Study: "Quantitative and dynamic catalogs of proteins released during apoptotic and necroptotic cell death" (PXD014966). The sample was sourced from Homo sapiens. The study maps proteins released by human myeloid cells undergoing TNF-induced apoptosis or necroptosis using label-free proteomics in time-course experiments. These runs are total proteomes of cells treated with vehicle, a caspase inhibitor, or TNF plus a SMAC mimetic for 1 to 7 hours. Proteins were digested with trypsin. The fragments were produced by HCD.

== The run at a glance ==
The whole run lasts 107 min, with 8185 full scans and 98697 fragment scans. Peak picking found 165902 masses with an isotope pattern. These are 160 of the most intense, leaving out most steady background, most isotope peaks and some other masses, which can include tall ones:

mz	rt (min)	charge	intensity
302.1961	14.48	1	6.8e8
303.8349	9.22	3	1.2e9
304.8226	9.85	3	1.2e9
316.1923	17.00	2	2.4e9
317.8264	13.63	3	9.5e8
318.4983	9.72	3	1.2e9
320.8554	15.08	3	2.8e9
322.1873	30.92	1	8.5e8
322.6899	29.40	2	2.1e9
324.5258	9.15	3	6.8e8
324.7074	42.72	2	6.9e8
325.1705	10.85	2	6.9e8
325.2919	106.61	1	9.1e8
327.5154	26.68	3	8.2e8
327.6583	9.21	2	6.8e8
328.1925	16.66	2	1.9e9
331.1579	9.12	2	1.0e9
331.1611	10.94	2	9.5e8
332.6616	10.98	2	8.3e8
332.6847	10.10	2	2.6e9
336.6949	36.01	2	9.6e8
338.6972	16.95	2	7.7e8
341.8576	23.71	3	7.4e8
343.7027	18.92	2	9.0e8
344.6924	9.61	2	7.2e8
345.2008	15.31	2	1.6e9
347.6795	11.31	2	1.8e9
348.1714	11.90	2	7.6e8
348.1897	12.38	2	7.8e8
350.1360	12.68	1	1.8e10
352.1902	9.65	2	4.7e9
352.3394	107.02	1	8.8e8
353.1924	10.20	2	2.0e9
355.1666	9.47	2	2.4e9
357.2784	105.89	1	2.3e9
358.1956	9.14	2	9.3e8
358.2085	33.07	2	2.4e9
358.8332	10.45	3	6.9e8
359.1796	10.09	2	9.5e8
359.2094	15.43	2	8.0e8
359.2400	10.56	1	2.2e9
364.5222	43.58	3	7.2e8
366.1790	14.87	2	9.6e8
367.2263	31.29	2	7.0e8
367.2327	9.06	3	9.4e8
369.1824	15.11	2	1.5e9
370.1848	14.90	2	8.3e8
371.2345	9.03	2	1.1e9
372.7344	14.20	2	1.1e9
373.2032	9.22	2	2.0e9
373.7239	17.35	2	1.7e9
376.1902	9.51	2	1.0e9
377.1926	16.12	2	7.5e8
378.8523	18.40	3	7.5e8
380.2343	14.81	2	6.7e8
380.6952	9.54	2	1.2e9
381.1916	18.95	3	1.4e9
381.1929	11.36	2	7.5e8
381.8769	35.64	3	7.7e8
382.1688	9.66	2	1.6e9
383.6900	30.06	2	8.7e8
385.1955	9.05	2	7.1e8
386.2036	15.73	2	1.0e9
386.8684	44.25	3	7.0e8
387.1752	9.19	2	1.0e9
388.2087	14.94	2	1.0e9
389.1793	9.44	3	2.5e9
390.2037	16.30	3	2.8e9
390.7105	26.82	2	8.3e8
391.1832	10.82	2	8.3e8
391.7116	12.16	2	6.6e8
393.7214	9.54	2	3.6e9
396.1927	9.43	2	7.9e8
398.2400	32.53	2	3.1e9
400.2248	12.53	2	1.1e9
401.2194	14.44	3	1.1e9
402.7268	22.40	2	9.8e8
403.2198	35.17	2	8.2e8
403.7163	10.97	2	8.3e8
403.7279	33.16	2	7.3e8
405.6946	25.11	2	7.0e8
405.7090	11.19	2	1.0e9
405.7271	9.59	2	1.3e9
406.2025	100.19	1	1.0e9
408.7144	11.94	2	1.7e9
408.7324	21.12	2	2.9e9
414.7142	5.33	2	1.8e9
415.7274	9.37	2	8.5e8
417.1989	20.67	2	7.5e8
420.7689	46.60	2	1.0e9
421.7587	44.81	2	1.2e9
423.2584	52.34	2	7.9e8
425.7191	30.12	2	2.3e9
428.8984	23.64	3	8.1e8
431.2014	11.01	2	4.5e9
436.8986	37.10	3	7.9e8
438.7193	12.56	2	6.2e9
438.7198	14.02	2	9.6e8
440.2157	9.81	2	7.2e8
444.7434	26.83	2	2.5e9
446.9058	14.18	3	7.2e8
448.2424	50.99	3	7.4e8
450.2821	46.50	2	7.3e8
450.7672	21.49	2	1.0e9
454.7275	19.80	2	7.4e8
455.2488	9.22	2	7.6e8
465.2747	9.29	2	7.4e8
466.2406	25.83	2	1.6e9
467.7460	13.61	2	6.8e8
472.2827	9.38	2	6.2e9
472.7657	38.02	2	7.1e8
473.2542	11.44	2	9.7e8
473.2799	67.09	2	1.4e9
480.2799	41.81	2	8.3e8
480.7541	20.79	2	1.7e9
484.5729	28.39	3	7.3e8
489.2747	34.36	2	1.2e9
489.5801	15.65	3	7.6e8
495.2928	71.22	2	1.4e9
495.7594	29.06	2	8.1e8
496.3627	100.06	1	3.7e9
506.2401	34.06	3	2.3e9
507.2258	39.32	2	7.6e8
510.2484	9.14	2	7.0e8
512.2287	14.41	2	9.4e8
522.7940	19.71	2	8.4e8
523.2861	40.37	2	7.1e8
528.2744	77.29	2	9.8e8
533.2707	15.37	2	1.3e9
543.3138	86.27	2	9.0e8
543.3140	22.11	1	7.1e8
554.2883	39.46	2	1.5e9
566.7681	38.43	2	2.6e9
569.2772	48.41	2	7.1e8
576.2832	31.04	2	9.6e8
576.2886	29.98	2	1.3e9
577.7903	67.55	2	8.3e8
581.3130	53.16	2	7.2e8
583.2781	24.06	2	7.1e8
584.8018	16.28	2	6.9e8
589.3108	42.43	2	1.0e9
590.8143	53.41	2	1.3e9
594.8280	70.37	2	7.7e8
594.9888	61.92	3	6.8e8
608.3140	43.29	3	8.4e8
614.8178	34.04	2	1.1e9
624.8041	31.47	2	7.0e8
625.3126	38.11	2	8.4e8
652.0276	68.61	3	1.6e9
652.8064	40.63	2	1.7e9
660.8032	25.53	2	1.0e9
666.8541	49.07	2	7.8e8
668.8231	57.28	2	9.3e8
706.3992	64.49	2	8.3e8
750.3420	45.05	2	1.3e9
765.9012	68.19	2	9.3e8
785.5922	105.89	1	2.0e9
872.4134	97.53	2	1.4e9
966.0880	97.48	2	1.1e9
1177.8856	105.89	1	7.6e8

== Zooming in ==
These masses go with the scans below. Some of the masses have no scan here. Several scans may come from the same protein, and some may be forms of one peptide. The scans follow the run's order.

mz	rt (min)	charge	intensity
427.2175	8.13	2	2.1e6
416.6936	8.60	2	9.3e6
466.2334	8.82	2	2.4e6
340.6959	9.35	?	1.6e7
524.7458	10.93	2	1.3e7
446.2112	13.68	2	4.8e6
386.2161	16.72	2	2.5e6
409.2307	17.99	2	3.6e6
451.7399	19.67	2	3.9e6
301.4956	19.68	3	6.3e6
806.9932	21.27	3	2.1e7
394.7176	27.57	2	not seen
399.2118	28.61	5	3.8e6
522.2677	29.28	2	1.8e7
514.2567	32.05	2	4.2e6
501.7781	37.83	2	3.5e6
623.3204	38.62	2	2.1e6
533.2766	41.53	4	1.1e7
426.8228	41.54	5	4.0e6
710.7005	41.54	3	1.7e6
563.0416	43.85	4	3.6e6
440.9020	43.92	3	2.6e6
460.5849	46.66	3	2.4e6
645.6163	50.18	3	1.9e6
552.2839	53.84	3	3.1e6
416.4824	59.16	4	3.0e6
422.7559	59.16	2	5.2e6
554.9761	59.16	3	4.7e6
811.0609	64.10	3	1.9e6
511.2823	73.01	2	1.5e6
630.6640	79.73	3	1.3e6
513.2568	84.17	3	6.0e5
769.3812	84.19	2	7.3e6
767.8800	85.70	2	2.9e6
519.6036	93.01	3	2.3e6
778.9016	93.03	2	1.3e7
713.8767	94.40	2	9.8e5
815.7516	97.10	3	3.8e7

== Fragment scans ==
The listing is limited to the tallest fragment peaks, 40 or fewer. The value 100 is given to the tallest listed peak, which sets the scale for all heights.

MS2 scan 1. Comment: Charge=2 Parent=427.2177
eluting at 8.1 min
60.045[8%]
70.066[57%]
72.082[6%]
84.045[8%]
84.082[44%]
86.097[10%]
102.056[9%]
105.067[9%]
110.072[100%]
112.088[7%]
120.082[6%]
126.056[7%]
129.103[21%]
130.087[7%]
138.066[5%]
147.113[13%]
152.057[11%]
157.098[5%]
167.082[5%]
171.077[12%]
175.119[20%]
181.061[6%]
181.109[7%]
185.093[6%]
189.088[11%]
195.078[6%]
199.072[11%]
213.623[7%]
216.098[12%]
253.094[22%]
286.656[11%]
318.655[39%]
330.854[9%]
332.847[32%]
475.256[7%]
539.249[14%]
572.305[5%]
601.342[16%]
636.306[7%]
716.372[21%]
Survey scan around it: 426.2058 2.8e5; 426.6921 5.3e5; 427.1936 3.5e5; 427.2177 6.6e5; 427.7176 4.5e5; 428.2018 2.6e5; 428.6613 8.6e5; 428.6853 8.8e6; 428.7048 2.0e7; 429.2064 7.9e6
Explained peaks: Imm-V = 72.08 | Imm-Q-NH3 = 84.05 | Imm-H = 110.07 | Imm-R-NH3 = 112.09 | y1 = 175.12 | b2 = 253.09 | y5 = 601.34 | y6 = 716.37
Rank 1: HDQQVAR
Confidence: 0.98
Protein: Anaphase-promoting complex subunit 16 (ANAPC16, Q96DE5)

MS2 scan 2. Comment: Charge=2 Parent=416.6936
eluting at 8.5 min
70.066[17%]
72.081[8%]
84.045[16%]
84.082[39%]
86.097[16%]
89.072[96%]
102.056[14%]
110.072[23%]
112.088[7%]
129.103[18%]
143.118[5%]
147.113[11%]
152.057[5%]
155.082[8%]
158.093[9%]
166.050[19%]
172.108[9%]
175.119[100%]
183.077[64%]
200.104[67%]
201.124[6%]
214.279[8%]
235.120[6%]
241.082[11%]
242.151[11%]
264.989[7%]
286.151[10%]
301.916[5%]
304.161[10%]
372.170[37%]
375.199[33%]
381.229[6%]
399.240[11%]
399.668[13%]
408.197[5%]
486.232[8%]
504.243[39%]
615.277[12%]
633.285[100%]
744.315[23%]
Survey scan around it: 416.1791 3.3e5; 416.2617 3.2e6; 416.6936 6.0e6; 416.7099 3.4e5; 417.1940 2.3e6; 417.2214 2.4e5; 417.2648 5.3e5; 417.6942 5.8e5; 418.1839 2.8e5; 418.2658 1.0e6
Explained peaks: Imm-E-H2O = 84.05 | Imm-E = 102.06 | Imm-R-NH3 = 112.09 | y1-NH3 = 158.09 | a2 = 172.11 | y1 = 175.12 | b2-NH3 = 183.08 | b2 = 200.10 | y2-H2O = 286.15 | y2 = 304.16 | y6-H2O++ = 372.17 | y3 = 375.20 | y4-H2O = 486.23 | y4 = 504.24 | y5-H2O = 615.28 | y5 = 633.29 | y6-NH3 = 744.32
Rank 1: AQEEAER
Confidence: 0.90

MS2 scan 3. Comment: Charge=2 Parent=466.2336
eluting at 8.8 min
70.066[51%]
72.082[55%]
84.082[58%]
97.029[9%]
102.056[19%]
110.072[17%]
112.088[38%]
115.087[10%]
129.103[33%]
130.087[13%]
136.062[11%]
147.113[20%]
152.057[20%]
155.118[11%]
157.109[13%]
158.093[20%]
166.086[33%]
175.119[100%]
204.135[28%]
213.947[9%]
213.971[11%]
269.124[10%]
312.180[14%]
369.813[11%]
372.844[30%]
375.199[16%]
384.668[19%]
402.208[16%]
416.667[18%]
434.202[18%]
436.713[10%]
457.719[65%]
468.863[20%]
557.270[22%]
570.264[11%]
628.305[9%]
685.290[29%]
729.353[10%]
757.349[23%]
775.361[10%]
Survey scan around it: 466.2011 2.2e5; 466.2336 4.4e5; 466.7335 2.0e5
Explained peaks: Imm-E = 102.06 | Imm-R-NH3 = 112.09 | y1-H2O = 157.11 | y1-NH3 = 158.09 | y1 = 175.12 | y3 = 375.20 | precursor-NH3++ = 457.72 | b5 = 557.27 | b6 = 628.31 | a7 = 729.35 | b7 = 757.35 | y7 = 775.36
Rank 1: RAAEEAER
Confidence: 0.95
Protein: Hepatocyte growth factor-regulated tyrosine kinase substrate (HGS, O14964)

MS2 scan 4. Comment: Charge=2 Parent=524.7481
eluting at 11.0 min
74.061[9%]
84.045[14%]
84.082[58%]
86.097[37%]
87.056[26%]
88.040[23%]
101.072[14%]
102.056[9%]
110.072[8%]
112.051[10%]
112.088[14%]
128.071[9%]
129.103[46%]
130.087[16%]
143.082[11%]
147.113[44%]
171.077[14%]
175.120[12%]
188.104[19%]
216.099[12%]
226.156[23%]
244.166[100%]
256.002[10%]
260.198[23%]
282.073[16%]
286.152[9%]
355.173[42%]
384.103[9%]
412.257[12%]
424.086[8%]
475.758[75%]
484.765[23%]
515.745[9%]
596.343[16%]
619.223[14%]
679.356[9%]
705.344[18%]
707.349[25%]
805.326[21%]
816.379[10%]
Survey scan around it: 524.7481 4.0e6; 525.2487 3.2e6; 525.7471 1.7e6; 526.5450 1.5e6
Explained peaks: Imm-T = 74.06 | Imm-E-H2O = 84.05 | Imm-K-NH3 = 84.08 | Imm-L/I = 86.10 | a1 = 87.06 | Imm-D = 88.04 | Imm-Q = 101.07 | Imm-E = 102.06 | y1-H2O = 129.10 | y1-NH3 = 130.09 | y1 = 147.11 | a2 = 188.10 | b2 = 216.10 | y2 = 260.20 | precursor-H2O++ = 515.75 | y6 = 705.34 | y7-NH3 = 816.38
Rank 1: NTQSNEDLK
Confidence: 0.95
Protein: Golgin subfamily A member 2 (GOLGA2, Q08379)

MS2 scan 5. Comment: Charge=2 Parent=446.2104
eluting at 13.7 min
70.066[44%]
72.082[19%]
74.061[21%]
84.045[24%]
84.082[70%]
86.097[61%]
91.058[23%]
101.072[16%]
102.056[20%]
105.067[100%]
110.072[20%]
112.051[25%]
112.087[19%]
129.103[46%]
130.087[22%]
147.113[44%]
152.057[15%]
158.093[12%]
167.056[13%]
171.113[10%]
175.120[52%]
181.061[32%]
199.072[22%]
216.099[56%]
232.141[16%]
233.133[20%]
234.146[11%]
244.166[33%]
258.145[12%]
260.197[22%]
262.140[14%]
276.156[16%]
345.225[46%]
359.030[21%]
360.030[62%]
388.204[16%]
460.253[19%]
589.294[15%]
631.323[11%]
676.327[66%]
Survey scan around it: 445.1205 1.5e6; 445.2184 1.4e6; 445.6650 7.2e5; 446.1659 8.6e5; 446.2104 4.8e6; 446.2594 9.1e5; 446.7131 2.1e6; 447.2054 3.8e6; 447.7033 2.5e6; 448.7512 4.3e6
Explained peaks: Imm-E-H2O = 84.05 | Imm-L/I = 86.10 | Imm-Q = 101.07 | Imm-E = 102.06 | Imm-R-NH3 = 112.09 | y1-NH3 = 158.09 | y1 = 175.12 | b2-NH3 = 199.07 | b2 = 216.10 | y2 = 232.14 | y3 = 345.23 | y4 = 460.25 | y5 = 589.29 | y6 = 676.33
Rank 1: SQSEDLGR
Confidence: 0.99
Protein: Cell division cycle-associated protein 2 (CDCA2, Q69YH5)

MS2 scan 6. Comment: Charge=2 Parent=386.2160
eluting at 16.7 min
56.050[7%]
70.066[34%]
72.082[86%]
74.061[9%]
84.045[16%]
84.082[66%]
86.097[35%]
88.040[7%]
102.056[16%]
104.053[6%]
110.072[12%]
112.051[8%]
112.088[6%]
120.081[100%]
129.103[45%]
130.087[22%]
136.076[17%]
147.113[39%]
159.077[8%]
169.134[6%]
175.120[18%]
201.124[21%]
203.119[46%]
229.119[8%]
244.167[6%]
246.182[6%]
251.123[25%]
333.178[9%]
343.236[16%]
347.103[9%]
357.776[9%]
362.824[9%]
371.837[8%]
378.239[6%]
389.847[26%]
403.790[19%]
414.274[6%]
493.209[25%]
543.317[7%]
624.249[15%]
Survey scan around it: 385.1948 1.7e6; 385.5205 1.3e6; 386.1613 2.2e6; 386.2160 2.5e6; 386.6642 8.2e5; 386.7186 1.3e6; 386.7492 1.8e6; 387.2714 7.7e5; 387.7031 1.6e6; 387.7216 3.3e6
Explained peaks: Imm-P = 70.07 | Imm-V = 72.08 | Imm-E-H2O = 84.05 | Imm-K-NH3 = 84.08 | Imm-E = 102.06 | y1-H2O = 129.10 | y1-NH3 = 130.09 | y1 = 147.11 | a2 = 201.12 | b2 = 229.12 | y2 = 246.18 | y3 = 343.24 | y4 = 414.27 | y5 = 543.32
Rank 1: VEEAPVK
Confidence: 0.98
Protein: Biorientation of chromosomes in cell division protein 1-like 1 (BOD1L1, Q8NFC6)

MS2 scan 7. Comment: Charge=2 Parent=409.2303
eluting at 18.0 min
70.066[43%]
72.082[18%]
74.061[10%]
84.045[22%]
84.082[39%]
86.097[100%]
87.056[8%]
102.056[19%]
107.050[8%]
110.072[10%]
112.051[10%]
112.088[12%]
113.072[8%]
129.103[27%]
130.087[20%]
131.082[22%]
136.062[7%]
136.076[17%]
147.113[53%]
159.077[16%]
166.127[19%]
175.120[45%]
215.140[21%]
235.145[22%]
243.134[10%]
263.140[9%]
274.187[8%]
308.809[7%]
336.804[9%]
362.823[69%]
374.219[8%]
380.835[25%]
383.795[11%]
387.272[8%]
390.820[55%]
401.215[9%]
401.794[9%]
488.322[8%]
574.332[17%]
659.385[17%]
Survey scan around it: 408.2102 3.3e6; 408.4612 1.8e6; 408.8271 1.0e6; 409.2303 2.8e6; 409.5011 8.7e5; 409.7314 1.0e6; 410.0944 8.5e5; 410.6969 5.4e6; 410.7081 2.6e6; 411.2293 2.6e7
Explained peaks: Imm-V = 72.08 | Imm-T = 74.06 | Imm-L/I = 86.10 | Imm-N = 87.06 | Imm-R-NH3 = 112.09 | a2 = 131.08 | b2 = 159.08 | y1 = 175.12 | y2 = 274.19 | y3 = 387.27 | y4 = 488.32 | y6 = 659.39
Rank 1: ASGNTLVR
Confidence: 0.99
Protein: Midasin (MDN1, Q9NU22)

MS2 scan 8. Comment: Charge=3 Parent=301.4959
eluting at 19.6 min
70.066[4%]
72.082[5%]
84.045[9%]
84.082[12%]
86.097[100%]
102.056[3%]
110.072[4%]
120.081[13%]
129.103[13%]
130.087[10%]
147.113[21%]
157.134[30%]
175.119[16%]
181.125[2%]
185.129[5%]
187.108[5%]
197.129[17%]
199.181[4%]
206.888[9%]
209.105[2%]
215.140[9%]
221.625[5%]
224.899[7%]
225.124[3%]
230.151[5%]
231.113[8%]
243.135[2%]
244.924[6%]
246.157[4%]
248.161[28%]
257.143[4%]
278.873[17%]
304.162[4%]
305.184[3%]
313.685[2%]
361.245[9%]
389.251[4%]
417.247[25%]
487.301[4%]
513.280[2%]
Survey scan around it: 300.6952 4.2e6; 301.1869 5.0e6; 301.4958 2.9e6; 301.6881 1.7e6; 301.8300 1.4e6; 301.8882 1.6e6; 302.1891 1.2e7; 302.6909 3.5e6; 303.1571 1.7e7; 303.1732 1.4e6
Explained peaks: Imm-E-H2O = 84.05 | Imm-K-NH3 = 84.08 | Imm-L/I = 86.10 | a1 = 102.06 | Imm-H = 110.07 | Imm-F = 120.08 | y1-H2O = 129.10 | y1-NH3 = 130.09 | y1 = 147.11 | y4++ = 221.63 | y5++ = 257.14 | y3 = 305.18 | y6++ = 313.69 | y5 = 513.28
Rank 1: EFLAHSAK
Confidence: 0.99
Protein: THO complex subunit 3 (THOC3, Q96J01)

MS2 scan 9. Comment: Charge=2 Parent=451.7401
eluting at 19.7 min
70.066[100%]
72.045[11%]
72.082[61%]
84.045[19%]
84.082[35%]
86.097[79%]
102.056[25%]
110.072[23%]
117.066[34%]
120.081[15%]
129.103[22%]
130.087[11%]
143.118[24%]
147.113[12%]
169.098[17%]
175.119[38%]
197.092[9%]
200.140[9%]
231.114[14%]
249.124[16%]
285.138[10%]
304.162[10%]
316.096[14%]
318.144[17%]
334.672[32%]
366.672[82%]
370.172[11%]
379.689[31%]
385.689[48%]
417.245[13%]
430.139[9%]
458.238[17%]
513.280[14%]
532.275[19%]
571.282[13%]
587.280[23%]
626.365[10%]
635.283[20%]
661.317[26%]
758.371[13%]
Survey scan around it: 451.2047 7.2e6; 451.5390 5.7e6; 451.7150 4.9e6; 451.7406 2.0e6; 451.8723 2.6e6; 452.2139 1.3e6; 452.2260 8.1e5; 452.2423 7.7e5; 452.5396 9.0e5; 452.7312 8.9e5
Explained peaks: Imm-E-H2O = 84.05 | Imm-K-NH3 = 84.08 | Imm-L/I = 86.10 | a1 = 102.06 | Imm-H = 110.07 | Imm-F = 120.08 | y1-H2O = 129.10 | y1-NH3 = 130.09 | y1 = 147.11 | y2-H2O = 200.14 | a2 = 249.12 | y5 = 513.28 | y6 = 626.37
Rank 1: EFLAHSAK
Confidence: 0.90
Protein: THO complex subunit 3 (THOC3, Q96J01)

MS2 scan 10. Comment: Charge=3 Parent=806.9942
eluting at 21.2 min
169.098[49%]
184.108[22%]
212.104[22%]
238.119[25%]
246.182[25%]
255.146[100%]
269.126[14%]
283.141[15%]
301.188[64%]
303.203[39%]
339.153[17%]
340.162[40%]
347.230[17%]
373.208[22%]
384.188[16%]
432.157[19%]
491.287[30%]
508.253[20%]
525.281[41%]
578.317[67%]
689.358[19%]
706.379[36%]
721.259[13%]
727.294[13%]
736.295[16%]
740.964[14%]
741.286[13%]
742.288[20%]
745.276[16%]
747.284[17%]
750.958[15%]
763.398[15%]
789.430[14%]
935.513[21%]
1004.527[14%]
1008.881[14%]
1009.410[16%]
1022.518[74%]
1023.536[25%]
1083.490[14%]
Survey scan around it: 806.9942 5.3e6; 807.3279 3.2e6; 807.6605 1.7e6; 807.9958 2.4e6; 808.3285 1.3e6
Explained peaks: b2 = 169.10 | int PN-CO = 184.11 | int PN = 212.10 | y2 = 246.18 | a3 = 255.15 | b3 = 283.14 | y3 = 347.23 | b4 = 384.19 | y5 = 491.29 | y6 = 578.32 | y7-NH3 = 689.36 | y7 = 706.38 | y14++ = 741.29 | y21-H2O++ = 1009.41 | y10 = 1022.52
Rank 1: APNTPASGANGDGSM[+15.9949]SQTQSGSTVK, carrying an iron(III) ion in place of three protons (+52.911 Da) at an undetermined site
Confidence: 0.40
Protein: Protease 1 (P15636, Achromobacter lyticus), a common contaminant, if the peptide is right

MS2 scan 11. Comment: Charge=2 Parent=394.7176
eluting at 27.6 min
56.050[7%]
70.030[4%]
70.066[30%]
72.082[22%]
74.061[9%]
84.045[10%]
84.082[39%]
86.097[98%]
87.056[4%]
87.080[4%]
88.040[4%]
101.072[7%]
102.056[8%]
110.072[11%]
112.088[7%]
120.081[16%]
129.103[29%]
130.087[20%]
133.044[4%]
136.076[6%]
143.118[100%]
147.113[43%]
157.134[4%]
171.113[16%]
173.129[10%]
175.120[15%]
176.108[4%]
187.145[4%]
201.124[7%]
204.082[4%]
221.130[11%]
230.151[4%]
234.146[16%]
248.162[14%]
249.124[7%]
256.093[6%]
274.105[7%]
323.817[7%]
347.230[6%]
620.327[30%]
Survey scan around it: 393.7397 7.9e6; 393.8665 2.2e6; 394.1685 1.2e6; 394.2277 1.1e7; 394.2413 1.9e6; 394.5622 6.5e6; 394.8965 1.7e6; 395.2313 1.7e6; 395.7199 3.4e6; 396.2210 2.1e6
Explained peaks: Imm-V = 72.08 | Imm-E-H2O = 84.05 | Imm-L/I = 86.10 | Imm-N = 87.06 | Imm-E = 102.06 | Imm-R-NH3 = 112.09 | a2 = 143.12 | b2 = 171.11 | y1 = 175.12 | a3 = 230.15
Rank 1: VASENLR
Confidence: 0.45

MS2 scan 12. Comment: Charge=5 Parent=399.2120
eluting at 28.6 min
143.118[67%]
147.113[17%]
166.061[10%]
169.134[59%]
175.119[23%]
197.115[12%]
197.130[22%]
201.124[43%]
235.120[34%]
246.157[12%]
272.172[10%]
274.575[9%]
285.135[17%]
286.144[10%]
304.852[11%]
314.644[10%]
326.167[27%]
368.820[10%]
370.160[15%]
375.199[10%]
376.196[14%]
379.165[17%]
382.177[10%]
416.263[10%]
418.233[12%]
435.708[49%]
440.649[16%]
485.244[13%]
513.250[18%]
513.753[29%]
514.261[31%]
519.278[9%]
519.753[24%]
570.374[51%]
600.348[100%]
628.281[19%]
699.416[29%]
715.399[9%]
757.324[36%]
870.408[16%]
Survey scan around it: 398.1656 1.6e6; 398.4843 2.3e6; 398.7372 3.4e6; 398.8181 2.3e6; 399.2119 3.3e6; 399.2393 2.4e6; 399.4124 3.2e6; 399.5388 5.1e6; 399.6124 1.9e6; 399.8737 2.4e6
Explained peaks: y1 = 147.11 | b2 = 235.12 | y4 = 418.23 | y5 = 519.28 | y7 = 715.40
Rank 1: PHSVPSHTLPSHPVTPSSK
Confidence: 0.65
Protein: Isoform 1 of Rho guanine nucleotide exchange factor 7 (ARHGEF7, Q14155-1) (or a close relative), if the peptide is right

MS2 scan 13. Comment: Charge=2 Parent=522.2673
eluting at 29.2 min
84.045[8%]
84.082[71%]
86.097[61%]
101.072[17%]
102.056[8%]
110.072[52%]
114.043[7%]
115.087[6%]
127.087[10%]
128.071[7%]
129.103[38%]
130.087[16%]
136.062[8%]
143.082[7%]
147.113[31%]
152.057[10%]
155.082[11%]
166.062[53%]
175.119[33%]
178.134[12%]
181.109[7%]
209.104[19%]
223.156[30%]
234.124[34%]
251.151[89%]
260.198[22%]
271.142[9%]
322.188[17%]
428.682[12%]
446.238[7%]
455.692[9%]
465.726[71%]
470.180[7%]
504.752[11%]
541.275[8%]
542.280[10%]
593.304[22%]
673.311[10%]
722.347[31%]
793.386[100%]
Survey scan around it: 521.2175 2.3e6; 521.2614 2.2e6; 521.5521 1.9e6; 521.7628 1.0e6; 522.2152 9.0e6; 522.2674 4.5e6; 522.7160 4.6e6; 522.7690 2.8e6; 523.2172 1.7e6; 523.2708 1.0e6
Explained peaks: Imm-E-H2O = 84.05 | Imm-L/I = 86.10 | Imm-E = 102.06 | Imm-H = 110.07 | int AA-CO = 115.09 | int AA = 143.08 | y1 = 175.12 | int HA-CO = 181.11 | int HA = 209.10 | a2 = 223.16 | b2 = 251.15 | b3 = 322.19 | y4 = 446.24 | y8++ = 465.73 | y5 = 593.30 | y6 = 722.35 | y7 = 793.39
Rank 1: LHAEFAAER
Confidence: 0.99
Protein: dCTP pyrophosphatase 1 (DCTPP1, Q9H773)

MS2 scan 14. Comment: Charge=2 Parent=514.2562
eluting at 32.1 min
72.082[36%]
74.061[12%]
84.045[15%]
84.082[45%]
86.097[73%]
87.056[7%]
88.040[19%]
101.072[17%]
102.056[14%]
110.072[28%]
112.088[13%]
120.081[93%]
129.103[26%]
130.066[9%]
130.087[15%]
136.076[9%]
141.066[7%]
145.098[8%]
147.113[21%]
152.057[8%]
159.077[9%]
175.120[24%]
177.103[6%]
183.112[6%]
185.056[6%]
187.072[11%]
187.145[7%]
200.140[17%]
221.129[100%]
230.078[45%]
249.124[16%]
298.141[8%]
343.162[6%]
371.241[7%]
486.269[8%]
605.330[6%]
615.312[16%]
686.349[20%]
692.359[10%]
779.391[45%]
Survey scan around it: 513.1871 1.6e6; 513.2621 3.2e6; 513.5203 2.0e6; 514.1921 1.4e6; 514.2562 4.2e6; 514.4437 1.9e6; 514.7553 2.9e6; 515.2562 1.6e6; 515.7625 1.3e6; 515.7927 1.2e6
Explained peaks: a1 = 74.06 | Imm-E-H2O = 84.05 | Imm-L/I = 86.10 | Imm-E = 102.06 | Imm-R-NH3 = 112.09 | Imm-F = 120.08 | y1 = 175.12 | a2 = 221.13 | b2 = 249.12 | y4-H2O = 486.27 | y5 = 605.33 | y6 = 692.36 | y7 = 779.39
Rank 1: TFSSTESLR
Confidence: 0.99
Protein: Golgin subfamily A member 2 (GOLGA2, Q08379)

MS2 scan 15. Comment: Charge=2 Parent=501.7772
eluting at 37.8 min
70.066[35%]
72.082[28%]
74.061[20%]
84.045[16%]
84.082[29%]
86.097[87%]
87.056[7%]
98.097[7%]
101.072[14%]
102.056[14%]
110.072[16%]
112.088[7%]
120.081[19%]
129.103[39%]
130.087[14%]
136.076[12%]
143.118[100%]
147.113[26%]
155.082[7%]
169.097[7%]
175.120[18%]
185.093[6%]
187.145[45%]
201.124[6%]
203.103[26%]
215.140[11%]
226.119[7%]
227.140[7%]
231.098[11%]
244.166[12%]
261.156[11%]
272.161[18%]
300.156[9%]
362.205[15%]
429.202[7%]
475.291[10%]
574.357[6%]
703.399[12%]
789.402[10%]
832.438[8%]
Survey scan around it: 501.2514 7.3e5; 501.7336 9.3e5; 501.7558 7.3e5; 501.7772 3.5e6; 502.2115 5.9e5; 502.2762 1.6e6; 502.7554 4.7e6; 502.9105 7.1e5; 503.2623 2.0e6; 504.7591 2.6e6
Explained peaks: Imm-V = 72.08 | Imm-T = 74.06 | Imm-E-H2O = 84.05 | Imm-K-NH3 = 84.08 | Imm-L/I = 86.10 | Imm-N = 87.06 | Imm-E = 102.06 | y1-H2O = 129.10 | y1-NH3 = 130.09 | a1 = 143.12 | y1 = 147.11 | int LT-CO = 187.15 | int LT = 215.14 | y2 = 261.16 | a2 = 272.16 | b2 = 300.16 | y3 = 362.21 | b3 = 429.20 | y4 = 475.29 | y5 = 574.36 | y6 = 703.40 | y7 = 832.44
Rank 1: [+57.0215]-LEEVLTNK
Confidence: 0.90
Protein: Glutathione S-transferase omega-1 (GSTO1, P78417)

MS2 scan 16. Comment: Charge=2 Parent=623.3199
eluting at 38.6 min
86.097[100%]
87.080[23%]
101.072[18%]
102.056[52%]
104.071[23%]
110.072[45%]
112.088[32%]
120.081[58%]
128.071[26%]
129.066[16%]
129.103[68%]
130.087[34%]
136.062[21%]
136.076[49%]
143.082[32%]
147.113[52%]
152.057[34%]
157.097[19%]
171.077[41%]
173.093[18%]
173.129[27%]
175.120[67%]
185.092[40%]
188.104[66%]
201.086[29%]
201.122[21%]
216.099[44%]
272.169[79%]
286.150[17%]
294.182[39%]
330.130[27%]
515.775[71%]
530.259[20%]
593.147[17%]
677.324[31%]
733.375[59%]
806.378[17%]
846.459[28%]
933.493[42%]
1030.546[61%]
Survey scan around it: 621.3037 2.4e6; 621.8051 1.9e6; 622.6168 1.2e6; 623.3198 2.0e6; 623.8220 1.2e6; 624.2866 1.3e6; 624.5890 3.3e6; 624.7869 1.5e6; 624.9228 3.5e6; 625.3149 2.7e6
Explained peaks: Imm-L/I = 86.10 | Imm-Q = 101.07 | Imm-E = 102.06 | y1-H2O = 129.10 | y1-NH3 = 130.09 | y1 = 147.11 | a2 = 188.10 | b2 = 216.10 | y9++ = 515.78 | y6 = 733.38 | y7 = 846.46 | y8 = 933.49 | y9 = 1030.55
Rank 1: NTPSISEEQIK
Confidence: 0.99
Protein: Phosphorylated adapter RNA export protein (PHAX, Q9H814)

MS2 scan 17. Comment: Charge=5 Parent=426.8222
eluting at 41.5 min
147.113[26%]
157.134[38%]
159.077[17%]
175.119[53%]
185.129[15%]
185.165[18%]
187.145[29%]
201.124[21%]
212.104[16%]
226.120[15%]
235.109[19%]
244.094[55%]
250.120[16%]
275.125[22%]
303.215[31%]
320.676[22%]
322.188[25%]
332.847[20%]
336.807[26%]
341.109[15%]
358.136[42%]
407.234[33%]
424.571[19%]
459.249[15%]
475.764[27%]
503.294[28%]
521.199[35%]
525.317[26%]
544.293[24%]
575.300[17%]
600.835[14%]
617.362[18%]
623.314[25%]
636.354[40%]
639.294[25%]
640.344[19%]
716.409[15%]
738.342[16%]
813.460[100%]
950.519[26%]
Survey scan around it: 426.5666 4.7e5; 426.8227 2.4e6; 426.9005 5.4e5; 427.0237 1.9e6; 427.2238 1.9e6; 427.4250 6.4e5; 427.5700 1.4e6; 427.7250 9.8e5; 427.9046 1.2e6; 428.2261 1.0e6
Explained peaks: int AI-CO = 157.13 | y1 = 175.12 | int AI = 185.13 | int PN = 212.10 | int PGA = 226.12 | b2 = 244.09 | int HH = 275.13 | y2 = 303.22 | int AIH = 322.19 | b3-NH3 = 341.11 | b3 = 358.14 | y7++ = 407.23 | y11+++ = 424.57 | int AIHH = 459.25 | y8++ = 475.76 | y4 = 503.29 | b4 = 521.20 | y9++ = 544.29 | y10++ = 600.84 | y11++ = 636.35 | y6 = 716.41 | y7 = 813.46 | y8 = 950.52
Rank 1: DQNYPGAIAIHHPNVAEKR
Confidence: 0.99
Protein: Protease 1 (P15636, Achromobacter lyticus), a common contaminant

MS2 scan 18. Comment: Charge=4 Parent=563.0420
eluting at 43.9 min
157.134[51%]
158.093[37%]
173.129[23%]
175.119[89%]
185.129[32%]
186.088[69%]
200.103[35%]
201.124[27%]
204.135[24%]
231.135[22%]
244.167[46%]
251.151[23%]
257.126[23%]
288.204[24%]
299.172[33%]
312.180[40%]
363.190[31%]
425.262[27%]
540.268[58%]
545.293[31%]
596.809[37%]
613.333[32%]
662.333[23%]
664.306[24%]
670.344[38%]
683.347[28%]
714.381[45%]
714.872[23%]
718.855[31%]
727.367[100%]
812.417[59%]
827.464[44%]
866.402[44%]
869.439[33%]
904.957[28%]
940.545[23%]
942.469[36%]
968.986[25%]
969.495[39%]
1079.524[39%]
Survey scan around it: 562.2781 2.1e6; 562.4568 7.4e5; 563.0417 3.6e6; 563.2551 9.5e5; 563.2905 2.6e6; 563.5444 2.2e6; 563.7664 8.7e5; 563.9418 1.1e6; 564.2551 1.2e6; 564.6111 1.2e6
Explained peaks: a2 = 157.13 | y1-NH3 = 158.09 | y1 = 175.12 | b2 = 185.13 | int QG = 186.09 | int AQ = 200.10 | int LH = 251.15 | int AQG = 257.13 | y2 = 312.18 | y3 = 425.26 | y8++ = 540.27 | y4-NH3 = 545.29 | y9++ = 596.81 | y10++ = 670.34 | b8 = 683.35 | y11++ = 727.37 | y13++ = 812.42 | y14++ = 869.44 | y15++ = 904.96 | y7 = 942.47 | y17++ = 968.99 | b18++ = 969.50 | y8 = 1079.52
Rank 1: IAQGAANGINFLHENHHIHR
Confidence: 0.99
Protein: Interleukin-1 receptor-associated kinase 4 (IRAK4, Q9NWZ3)

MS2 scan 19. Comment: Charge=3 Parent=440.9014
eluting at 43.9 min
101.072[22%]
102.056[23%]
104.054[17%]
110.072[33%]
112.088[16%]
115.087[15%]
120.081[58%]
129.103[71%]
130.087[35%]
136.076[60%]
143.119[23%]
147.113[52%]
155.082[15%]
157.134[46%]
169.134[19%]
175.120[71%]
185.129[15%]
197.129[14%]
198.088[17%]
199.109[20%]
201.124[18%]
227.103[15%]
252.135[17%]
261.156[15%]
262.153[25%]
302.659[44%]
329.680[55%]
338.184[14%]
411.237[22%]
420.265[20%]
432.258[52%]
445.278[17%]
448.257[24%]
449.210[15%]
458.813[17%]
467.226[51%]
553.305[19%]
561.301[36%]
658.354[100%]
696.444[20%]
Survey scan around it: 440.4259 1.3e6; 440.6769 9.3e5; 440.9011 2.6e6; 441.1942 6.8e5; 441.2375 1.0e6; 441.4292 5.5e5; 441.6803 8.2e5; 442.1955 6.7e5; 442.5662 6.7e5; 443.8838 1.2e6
Explained peaks: Imm-E = 102.06 | Imm-R-NH3 = 112.09 | y1 = 175.12 | b3-H2O = 198.09 | int PPG = 252.14 | y6++ = 329.68 | y4 = 432.26 | int PPGPV = 448.26 | b6 = 467.23 | y11++ = 553.31 | y5 = 561.30 | y6 = 658.35
Rank 1: GSAPPGPVPEGSIR
Confidence: 0.90
Protein: Glutathione S-transferase omega-1 (GSTO1, P78417)

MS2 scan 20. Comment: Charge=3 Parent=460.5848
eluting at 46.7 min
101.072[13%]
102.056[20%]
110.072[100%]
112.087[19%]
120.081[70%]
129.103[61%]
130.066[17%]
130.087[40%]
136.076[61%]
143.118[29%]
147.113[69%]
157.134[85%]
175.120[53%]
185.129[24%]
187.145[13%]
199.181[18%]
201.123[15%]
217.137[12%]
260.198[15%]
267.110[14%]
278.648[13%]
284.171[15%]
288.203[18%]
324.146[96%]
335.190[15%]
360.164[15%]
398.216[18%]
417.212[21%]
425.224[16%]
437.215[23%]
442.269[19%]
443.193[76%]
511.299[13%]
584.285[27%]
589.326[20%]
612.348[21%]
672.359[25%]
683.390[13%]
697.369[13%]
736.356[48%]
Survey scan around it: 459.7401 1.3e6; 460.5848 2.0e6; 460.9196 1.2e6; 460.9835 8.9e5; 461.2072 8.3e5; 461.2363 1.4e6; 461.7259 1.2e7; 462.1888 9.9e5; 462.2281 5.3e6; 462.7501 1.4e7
Explained peaks: Imm-E = 102.06 | Imm-H = 110.07 | Imm-F = 120.08 | y1-H2O = 129.10 | y1-NH3 = 130.09 | a2 = 143.12 | y1 = 147.11 | y2 = 284.17 | y3 = 398.22 | b4 = 437.22 | y4 = 511.30 | b5 = 584.29 | y5 = 612.35 | y6 = 683.39 | b6 = 697.37
Rank 1: AVHEFLATLNHK
Confidence: 0.99
Protein: Biorientation of chromosomes in cell division protein 1-like 1 (BOD1L1, Q8NFC6)

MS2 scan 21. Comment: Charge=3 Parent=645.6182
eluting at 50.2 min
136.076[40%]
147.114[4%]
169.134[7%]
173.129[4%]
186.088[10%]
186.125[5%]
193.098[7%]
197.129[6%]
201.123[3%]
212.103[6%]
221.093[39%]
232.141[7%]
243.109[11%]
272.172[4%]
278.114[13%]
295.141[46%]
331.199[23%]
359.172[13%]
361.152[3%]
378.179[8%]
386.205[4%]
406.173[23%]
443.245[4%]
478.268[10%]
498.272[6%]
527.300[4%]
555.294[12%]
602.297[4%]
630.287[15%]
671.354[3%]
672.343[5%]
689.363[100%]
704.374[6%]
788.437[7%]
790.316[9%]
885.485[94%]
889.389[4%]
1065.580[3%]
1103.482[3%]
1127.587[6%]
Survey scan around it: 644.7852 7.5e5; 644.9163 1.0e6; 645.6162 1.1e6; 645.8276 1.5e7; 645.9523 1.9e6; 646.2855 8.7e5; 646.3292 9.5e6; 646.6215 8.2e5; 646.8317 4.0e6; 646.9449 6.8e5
Explained peaks: a2 = 186.13 | y2 = 232.14 | y6 = 630.29 | y7 = 790.32 | y8 = 889.39 | y10 = 1103.48
Rank 1: [+57.0215]-GVSGSC[+57.0215]NIDVVC[+57.0215]PEGDGR
Confidence: 0.35
Protein: Protease 1 (P15636, Achromobacter lyticus), a common contaminant, if the peptide is right

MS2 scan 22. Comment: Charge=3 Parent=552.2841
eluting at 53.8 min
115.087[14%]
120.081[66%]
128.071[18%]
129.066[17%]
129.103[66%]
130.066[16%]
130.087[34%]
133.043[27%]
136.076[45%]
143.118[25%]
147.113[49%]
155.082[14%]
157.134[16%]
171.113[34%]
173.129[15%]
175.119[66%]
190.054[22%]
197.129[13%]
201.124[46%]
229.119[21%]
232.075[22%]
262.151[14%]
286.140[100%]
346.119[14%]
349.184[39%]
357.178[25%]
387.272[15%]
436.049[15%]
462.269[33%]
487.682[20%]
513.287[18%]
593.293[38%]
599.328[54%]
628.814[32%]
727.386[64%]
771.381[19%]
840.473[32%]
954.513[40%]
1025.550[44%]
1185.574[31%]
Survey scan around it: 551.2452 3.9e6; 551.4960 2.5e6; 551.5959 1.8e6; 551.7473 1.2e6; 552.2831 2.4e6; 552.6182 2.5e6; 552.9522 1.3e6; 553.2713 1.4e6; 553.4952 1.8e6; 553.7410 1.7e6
Explained peaks: Imm-C(cam) = 133.04 | a2 = 143.12 | b2 = 171.11 | int LS-CO = 173.13 | y1 = 175.12 | int LS = 201.12 | int DL = 229.12 | int AC[+57.0215] = 232.08 | y2 = 262.15 | b3 = 286.14 | int C[+57.0215]AN = 346.12 | y3 = 349.18 | int GDLA = 357.18 | y4 = 462.27 | y10++ = 593.29 | y5 = 599.33 | y11++ = 628.81 | y6 = 727.39 | y14++ = 771.38 | y7 = 840.47 | y8 = 954.51 | y9 = 1025.55 | y10 = 1185.57
Rank 1: IGDLAC[+57.0215]ANIQHLSSR
Confidence: 0.99
Protein: FAST kinase domain-containing protein 5, mitochondrial (FASTKD5, Q7L8L6)

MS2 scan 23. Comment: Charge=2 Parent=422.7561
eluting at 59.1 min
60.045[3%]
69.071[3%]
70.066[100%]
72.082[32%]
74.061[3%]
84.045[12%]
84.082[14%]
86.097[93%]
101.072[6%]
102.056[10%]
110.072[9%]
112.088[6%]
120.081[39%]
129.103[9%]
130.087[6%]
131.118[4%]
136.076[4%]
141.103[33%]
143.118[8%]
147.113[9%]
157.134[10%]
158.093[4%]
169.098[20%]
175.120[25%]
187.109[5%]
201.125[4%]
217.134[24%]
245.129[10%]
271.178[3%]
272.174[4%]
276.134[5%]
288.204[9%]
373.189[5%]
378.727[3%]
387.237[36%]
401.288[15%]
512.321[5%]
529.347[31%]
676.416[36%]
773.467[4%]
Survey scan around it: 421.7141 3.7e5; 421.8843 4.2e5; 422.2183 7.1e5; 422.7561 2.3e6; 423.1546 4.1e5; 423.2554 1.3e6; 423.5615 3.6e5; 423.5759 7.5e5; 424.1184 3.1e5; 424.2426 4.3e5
Explained peaks: Imm-P = 70.07 | Imm-Q-NH3 = 84.05 | Imm-L/I = 86.10 | Imm-Q = 101.07 | Imm-R-NH3 = 112.09 | Imm-F = 120.08 | a2 = 141.10 | y1-NH3 = 158.09 | b2 = 169.10 | y1 = 175.12 | int PF-CO = 217.13 | int PF = 245.13 | y2-NH3 = 271.18 | int FQ = 276.13 | y2 = 288.20 | int PFQ = 373.19 | y6-NH3++ = 378.73 | y6++ = 387.24 | y3 = 401.29 | y4-NH3 = 512.32 | y4 = 529.35 | y5 = 676.42 | y6 = 773.47
Rank 1: APFQIIR
Confidence: 0.99
Protein: N-acetyltaurine hydrolase (PTER, Q96BW5)

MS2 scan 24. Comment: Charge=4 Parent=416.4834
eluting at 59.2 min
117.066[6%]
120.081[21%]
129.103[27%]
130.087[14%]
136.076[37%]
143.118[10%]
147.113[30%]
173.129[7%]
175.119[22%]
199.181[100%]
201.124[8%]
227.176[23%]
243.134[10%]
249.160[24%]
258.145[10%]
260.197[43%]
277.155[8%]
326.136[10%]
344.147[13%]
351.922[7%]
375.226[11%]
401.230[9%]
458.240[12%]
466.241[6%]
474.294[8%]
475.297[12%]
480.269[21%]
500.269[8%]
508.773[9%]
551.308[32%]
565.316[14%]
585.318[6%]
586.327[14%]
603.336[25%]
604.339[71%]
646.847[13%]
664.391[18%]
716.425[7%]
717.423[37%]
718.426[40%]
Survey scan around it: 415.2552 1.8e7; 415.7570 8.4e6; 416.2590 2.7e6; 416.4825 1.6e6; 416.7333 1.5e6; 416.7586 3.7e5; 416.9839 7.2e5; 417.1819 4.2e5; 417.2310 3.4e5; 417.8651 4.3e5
Explained peaks: a2 = 117.07 | Imm-Y = 136.08 | y1 = 175.12 | b3 = 258.15 | y7++ = 401.23 | int LTNH = 466.24 | y4 = 480.27 | b9++ = 500.27 | y9++ = 508.77 | y5 = 551.31 | y10++ = 565.32 | y11++ = 646.85 | y6 = 664.39
Rank 1: SGLIYLTNHIAPHAR
Confidence: 0.99
Protein: DNA-binding protein Ikaros (IKZF1, Q13422)

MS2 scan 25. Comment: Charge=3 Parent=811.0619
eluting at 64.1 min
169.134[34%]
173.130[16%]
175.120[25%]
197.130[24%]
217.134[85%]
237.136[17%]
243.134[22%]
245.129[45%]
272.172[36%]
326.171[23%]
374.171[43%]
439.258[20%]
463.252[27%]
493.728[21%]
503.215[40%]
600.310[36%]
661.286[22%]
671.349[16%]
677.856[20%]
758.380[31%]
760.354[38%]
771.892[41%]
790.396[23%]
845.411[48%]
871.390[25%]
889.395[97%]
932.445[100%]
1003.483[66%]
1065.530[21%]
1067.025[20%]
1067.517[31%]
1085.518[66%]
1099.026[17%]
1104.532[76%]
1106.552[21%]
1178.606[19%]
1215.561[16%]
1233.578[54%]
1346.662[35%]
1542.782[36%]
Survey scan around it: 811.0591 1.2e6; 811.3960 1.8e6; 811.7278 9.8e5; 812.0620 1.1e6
Explained peaks: int PV-CO = 169.13 | int PV = 197.13 | a2 = 217.13 | int LE = 243.13 | b2 = 245.13 | int VEP = 326.17 | b3 = 374.17 | int EPVL = 439.26 | y4 = 463.25 | y10-NH3++ = 493.73 | b4 = 503.22 | y5 = 600.31 | b6 = 661.29 | y6 = 671.35 | y7 = 758.38 | b7 = 760.35 | y15++ = 771.89 | y8 = 845.41 | b8-H2O = 871.39 | b8 = 889.40 | y9 = 932.45 | y10 = 1003.48 | b10 = 1085.52 | y11 = 1104.53 | y12-H2O = 1215.56 | y12 = 1233.58 | y13 = 1346.66 | y15 = 1542.78
Rank 1: PFEETGVEPVLETASSSAHSTQK
Confidence: 0.99
Protein: Biorientation of chromosomes in cell division protein 1-like 1 (BOD1L1, Q8NFC6)

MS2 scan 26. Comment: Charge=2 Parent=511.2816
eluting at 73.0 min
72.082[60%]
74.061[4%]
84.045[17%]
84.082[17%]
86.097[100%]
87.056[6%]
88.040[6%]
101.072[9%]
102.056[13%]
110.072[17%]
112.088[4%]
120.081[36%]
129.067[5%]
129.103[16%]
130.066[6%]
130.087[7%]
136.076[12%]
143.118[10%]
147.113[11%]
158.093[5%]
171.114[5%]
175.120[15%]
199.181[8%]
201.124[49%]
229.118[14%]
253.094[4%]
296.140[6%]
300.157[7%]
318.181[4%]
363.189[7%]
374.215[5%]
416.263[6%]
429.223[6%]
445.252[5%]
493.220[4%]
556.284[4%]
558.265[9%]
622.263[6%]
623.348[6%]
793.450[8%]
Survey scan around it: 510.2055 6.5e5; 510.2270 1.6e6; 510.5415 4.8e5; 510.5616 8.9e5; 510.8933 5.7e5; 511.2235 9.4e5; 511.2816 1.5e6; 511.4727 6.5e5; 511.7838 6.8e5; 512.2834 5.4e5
Explained peaks: Imm-V = 72.08 | Imm-T = 74.06 | Imm-K-NH3 = 84.08 | Imm-L/I = 86.10 | a1 = 88.04 | Imm-F = 120.08 | y1-H2O = 129.10 | y1-NH3 = 130.09 | int AV-CO = 143.12 | y1 = 147.11 | int AV = 171.11 | a2 = 201.12 | b2 = 229.12 | b3 = 300.16 | int AVF = 318.18 | y3 = 363.19 | y5 = 623.35 | y7 = 793.45
Rank 1: DIAVFITDK
Confidence: 0.99
Protein: Nucleolar protein 9 (NOP9, Q86U38)

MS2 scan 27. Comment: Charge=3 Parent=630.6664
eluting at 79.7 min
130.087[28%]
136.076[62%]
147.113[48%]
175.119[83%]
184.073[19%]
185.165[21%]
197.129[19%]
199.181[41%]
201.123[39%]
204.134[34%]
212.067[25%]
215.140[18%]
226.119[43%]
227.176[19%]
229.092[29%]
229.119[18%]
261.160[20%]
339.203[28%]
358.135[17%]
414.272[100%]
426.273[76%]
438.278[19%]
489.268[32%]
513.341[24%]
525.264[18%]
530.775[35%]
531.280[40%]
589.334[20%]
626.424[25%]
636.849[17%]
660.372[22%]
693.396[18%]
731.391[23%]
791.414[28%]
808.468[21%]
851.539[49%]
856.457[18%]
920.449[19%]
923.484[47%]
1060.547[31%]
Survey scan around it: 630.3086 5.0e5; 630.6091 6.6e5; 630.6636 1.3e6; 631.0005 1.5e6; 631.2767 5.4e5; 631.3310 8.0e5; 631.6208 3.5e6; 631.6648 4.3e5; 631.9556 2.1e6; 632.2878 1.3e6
Explained peaks: y1-NH3 = 130.09 | Imm-Y = 136.08 | y1 = 147.11 | b2-NH3 = 212.07 | b2 = 229.09 | b3 = 358.14 | int EFIV = 489.27 | y4 = 525.26 | y9++ = 530.78 | y9++ isotope = 531.28 | y11++ = 636.85 | y12++ = 693.40 | y7 = 808.47 | y8 = 923.48 | y9 = 1060.55
Rank 1: NNEFIVIHN[+0.9840]GIITNYK
Confidence: 0.98
Protein: Glutamine--fructose-6-phosphate aminotransferase [isomerizing] 1 (GFPT1, Q06210)

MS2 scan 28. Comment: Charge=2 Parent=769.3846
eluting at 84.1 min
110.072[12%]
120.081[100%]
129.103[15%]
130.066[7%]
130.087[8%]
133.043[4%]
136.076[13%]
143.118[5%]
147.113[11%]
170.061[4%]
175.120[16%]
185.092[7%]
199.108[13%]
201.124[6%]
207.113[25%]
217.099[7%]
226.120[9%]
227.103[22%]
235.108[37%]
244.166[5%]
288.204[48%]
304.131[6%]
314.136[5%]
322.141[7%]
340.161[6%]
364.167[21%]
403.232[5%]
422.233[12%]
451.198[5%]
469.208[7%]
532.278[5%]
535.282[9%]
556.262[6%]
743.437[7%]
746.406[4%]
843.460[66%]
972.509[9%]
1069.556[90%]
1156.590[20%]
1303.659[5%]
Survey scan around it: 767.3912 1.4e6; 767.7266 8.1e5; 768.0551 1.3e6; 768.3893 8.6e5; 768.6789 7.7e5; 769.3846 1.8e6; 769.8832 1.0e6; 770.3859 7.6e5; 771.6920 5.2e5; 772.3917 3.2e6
Explained peaks: Imm-F = 120.08 | y1 = 175.12 | int SP = 185.09 | int PT = 199.11 | a2 = 207.11 | b2-H2O = 217.10 | int PE = 227.10 | b2 = 235.11 | y2 = 288.20 | int SFS-H2O = 304.13 | int SPE = 314.14 | int SFS = 322.14 | b3-H2O = 364.17 | y3 = 403.23 | y7++ = 422.23 | b4-H2O = 451.20 | b4 = 469.21 | y4 = 532.28 | y9++ = 535.28 | int PTLED = 556.26 | y6 = 746.41 | y7 = 843.46 | y8 = 972.51 | y9 = 1069.56 | y10 = 1156.59 | y11 = 1303.66
Rank 1: FSFSPEPTLEDIR
Confidence: 0.90
Protein: dCTP pyrophosphatase 1 (DCTPP1, Q9H773)

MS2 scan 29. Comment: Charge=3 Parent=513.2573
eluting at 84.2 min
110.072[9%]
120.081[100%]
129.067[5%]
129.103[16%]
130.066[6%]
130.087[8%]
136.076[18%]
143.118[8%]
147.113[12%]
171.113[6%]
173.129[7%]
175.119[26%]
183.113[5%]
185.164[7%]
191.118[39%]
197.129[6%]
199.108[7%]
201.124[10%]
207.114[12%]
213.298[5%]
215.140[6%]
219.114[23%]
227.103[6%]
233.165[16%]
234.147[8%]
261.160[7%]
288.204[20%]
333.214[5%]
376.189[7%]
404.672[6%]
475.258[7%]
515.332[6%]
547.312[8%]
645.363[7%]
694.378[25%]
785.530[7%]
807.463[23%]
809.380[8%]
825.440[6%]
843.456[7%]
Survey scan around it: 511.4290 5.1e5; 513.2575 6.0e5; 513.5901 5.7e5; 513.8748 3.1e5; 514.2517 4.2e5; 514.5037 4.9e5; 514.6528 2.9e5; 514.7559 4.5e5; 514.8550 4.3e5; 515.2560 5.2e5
Same neutral mass as scan 28, at another charge and at about the same time. Recurring here: scan 28's y1, y2 and y7.
Explained peaks: Imm-F = 120.08 | y1 = 175.12 | a2 = 207.11 | y2 = 288.20 | y5 = 645.36 | y7-H2O = 825.44 | y7 = 843.46
Rank 1: FSFSPEPTLEDIR
Confidence: 0.90
Protein: dCTP pyrophosphatase 1 (DCTPP1, Q9H773)

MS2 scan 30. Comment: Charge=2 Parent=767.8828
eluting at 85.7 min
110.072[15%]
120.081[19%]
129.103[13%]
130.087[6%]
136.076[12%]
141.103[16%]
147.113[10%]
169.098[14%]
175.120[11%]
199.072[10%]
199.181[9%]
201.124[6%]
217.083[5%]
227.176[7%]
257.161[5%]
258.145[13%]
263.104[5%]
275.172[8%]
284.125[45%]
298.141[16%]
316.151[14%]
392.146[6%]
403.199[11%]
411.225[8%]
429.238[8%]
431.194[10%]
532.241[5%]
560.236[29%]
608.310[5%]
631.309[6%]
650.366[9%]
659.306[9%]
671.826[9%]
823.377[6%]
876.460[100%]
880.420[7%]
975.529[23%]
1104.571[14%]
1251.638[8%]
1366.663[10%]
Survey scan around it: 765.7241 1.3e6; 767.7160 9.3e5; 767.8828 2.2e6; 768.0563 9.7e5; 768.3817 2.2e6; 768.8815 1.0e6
Explained peaks: Imm-F = 120.08 | a2 = 141.10 | b2 = 169.10 | y1 = 175.12 | int DF = 263.10 | b3 = 284.13 | int DFE = 392.15 | a4 = 403.20 | b4 = 431.19 | a5 = 532.24 | b5 = 560.24 | a6 = 631.31 | y5 = 650.37 | b6 = 659.31 | y7 = 876.46 | y8 = 975.53 | y9 = 1104.57 | y10 = 1251.64 | y11 = 1366.66
Rank 1: PADFEVPETFLNR
Confidence: 0.99
Protein: Nucleolar protein 9 (NOP9, Q86U38)

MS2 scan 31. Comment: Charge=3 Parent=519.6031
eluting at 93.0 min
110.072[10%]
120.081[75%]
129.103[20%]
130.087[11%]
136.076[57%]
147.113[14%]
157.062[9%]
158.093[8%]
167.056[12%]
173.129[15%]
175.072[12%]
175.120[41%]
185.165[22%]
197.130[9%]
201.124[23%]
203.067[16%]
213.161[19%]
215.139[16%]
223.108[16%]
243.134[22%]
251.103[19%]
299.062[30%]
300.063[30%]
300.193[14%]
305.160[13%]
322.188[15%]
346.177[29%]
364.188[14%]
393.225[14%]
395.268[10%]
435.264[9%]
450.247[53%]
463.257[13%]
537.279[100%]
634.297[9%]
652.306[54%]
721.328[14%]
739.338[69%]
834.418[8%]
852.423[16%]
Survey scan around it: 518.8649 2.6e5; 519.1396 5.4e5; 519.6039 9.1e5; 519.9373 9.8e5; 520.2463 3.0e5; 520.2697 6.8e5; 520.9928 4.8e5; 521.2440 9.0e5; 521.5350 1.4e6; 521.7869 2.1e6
Explained peaks: Imm-F = 120.08 | Imm-Y = 136.08 | y1-NH3 = 158.09 | int SL-CO = 173.13 | int SD-CO = 175.07 | y1 = 175.12 | int LV-CO = 185.17 | int SL = 201.12 | int SD = 203.07 | int LV = 213.16 | int LE-CO = 215.14 | a2 = 223.11 | int LE = 243.13 | b2 = 251.10 | int SLV = 300.19 | y2-NH3 = 305.16 | y2 = 322.19 | b3-H2O = 346.18 | b3 = 364.19 | y3 = 393.23 | a4 = 435.26 | y4 = 450.25 | b4 = 463.26 | y5 = 537.28 | y6-H2O = 634.30 | y6 = 652.31 | y7-H2O = 721.33 | y7 = 739.34 | y8-H2O = 834.42 | y8 = 852.42
Rank 1: YSLVLELSDSGAFR
Confidence: 0.99
Protein: Adipocyte plasma membrane-associated protein (APMAP, Q9HDC9)

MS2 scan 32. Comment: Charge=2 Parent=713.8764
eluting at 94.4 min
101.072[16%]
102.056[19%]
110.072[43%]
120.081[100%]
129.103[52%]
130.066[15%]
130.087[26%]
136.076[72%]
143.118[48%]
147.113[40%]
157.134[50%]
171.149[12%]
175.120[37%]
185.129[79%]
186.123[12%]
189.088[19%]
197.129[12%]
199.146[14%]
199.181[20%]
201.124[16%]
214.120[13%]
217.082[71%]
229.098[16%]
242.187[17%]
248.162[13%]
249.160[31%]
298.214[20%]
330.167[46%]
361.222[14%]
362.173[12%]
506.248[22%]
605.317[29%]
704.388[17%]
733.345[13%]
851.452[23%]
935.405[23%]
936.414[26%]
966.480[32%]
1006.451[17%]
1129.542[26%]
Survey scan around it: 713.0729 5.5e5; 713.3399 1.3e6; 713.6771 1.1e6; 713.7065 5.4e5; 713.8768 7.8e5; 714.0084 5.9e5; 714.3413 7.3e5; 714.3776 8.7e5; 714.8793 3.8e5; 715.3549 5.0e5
Explained peaks: Imm-E = 102.06 | Imm-F = 120.08 | y1-H2O = 129.10 | y1-NH3 = 130.09 | Imm-Y = 136.08 | y1 = 147.11 | a2 = 157.13 | int VV-CO = 171.15 | b2 = 185.13 | int VV = 199.15 | y2 = 248.16 | b3 = 298.21 | int DFV = 362.17 | y4 = 506.25 | y5 = 605.32 | y6 = 704.39 | y7 = 851.45 | y8 = 966.48 | y9 = 1129.54
Rank 1: LALYDFVVEETK
Confidence: 0.99
Protein: U11/U12 small nuclear ribonucleoprotein 48 kDa protein (SNRNP48, Q6IEG0)
Probable co-eluting peptide: SEIIPMFSNLASDEQDSVR (3+), giving y1 = 175.12 | b2 = 217.08 | b3 = 330.17 | y3 = 361.22 | y6 = 733.35 | y8 = 935.41 | y9 = 1006.45

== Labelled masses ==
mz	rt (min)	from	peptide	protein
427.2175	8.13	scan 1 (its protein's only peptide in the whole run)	HDQQVAR	ANAPC16 (rests on one peptide)
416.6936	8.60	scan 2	AQEEAER	-
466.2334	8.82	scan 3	RAAEEAER	HGS
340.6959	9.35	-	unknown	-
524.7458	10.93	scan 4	NTQSNEDLK	GOLGA2
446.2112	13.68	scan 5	SQSEDLGR	CDCA2
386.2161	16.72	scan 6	VEEAPVK	BOD1L1
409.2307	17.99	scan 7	ASGNTLVR	MDN1
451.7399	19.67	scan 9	EFLAHSAK	THOC3
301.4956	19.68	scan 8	EFLAHSAK	THOC3
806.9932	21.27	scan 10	APNTPASGANGDGSM[+15.9949]SQTQSGSTVK with an iron(III) ion in place of three protons (+52.911 Da); the site is not settled (only a guess)	Protease 1 (P15636) of Achromobacter lyticus, a contaminant, if the peptide is right
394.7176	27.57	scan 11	VASENLR (only a guess)	-
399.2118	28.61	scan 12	PHSVPSHTLPSHPVTPSSK (uncertain)	ARHGEF7 (or a close relative), if the peptide is right
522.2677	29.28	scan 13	LHAEFAAER	DCTPP1
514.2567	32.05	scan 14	TFSSTESLR	GOLGA2
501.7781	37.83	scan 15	[+57.0215]-LEEVLTNK	GSTO1
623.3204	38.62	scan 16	NTPSISEEQIK	PHAX
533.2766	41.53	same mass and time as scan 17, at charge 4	DQNYPGAIAIHHPNVAEKR	Protease 1 (P15636) of Achromobacter lyticus, a contaminant
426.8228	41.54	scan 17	DQNYPGAIAIHHPNVAEKR	Protease 1 (P15636) of Achromobacter lyticus, a contaminant
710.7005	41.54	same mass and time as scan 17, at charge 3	DQNYPGAIAIHHPNVAEKR	Protease 1 (P15636) of Achromobacter lyticus, a contaminant
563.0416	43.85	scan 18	IAQGAANGINFLHENHHIHR	IRAK4
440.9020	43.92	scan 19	GSAPPGPVPEGSIR	GSTO1
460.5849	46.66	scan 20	AVHEFLATLNHK	BOD1L1
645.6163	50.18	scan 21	[+57.0215]-GVSGSC[+57.0215]NIDVVC[+57.0215]PEGDGR (only a guess)	Protease 1 (P15636) of Achromobacter lyticus, a contaminant, if the peptide is right
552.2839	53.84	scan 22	IGDLAC[+57.0215]ANIQHLSSR	FASTKD5
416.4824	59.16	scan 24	SGLIYLTNHIAPHAR	IKZF1
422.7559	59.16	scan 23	APFQIIR	PTER
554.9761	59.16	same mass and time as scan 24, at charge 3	SGLIYLTNHIAPHAR	IKZF1
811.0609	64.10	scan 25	PFEETGVEPVLETASSSAHSTQK	BOD1L1
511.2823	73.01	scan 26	DIAVFITDK	NOP9
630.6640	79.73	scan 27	NNEFIVIHN[+0.9840]GIITNYK	GFPT1
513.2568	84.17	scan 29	FSFSPEPTLEDIR	DCTPP1
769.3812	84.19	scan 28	FSFSPEPTLEDIR	DCTPP1
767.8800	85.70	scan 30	PADFEVPETFLNR	NOP9
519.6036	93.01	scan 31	YSLVLELSDSGAFR	APMAP
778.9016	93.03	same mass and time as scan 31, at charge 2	YSLVLELSDSGAFR	APMAP
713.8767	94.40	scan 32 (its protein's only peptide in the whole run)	LALYDFVVEETK	SNRNP48 (rests on one peptide)
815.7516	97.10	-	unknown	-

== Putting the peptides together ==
- Scans 4 and 14: 2 peptides of Golgin subfamily A member 2 (GOLGA2, Q08379). These scans cover residues 120-128 and 303-311 of its 1002 residues.
- Scans 6, 20 and 25: 3 peptides of Biorientation of chromosomes in cell division protein 1-like 1 (BOD1L1, Q8NFC6). These scans cover residues 154-165, 964-986 and 3041-3047 of its 3051 residues.
- Scans 13, 28 and 29: 2 peptides of dCTP pyrophosphatase 1 (DCTPP1, Q9H773). These scans cover residues 23-35 and 37-45 of its 170 residues.
- Scans 15 and 19: 2 peptides of Glutathione S-transferase omega-1 (GSTO1, P78417). These scans cover residues 12-25 and 153-160 of its 241 residues.
- Scans 26 and 30: 2 peptides of Nucleolar protein 9 (NOP9, Q86U38). These scans cover residues 244-256 and 267-275 of its 636 residues.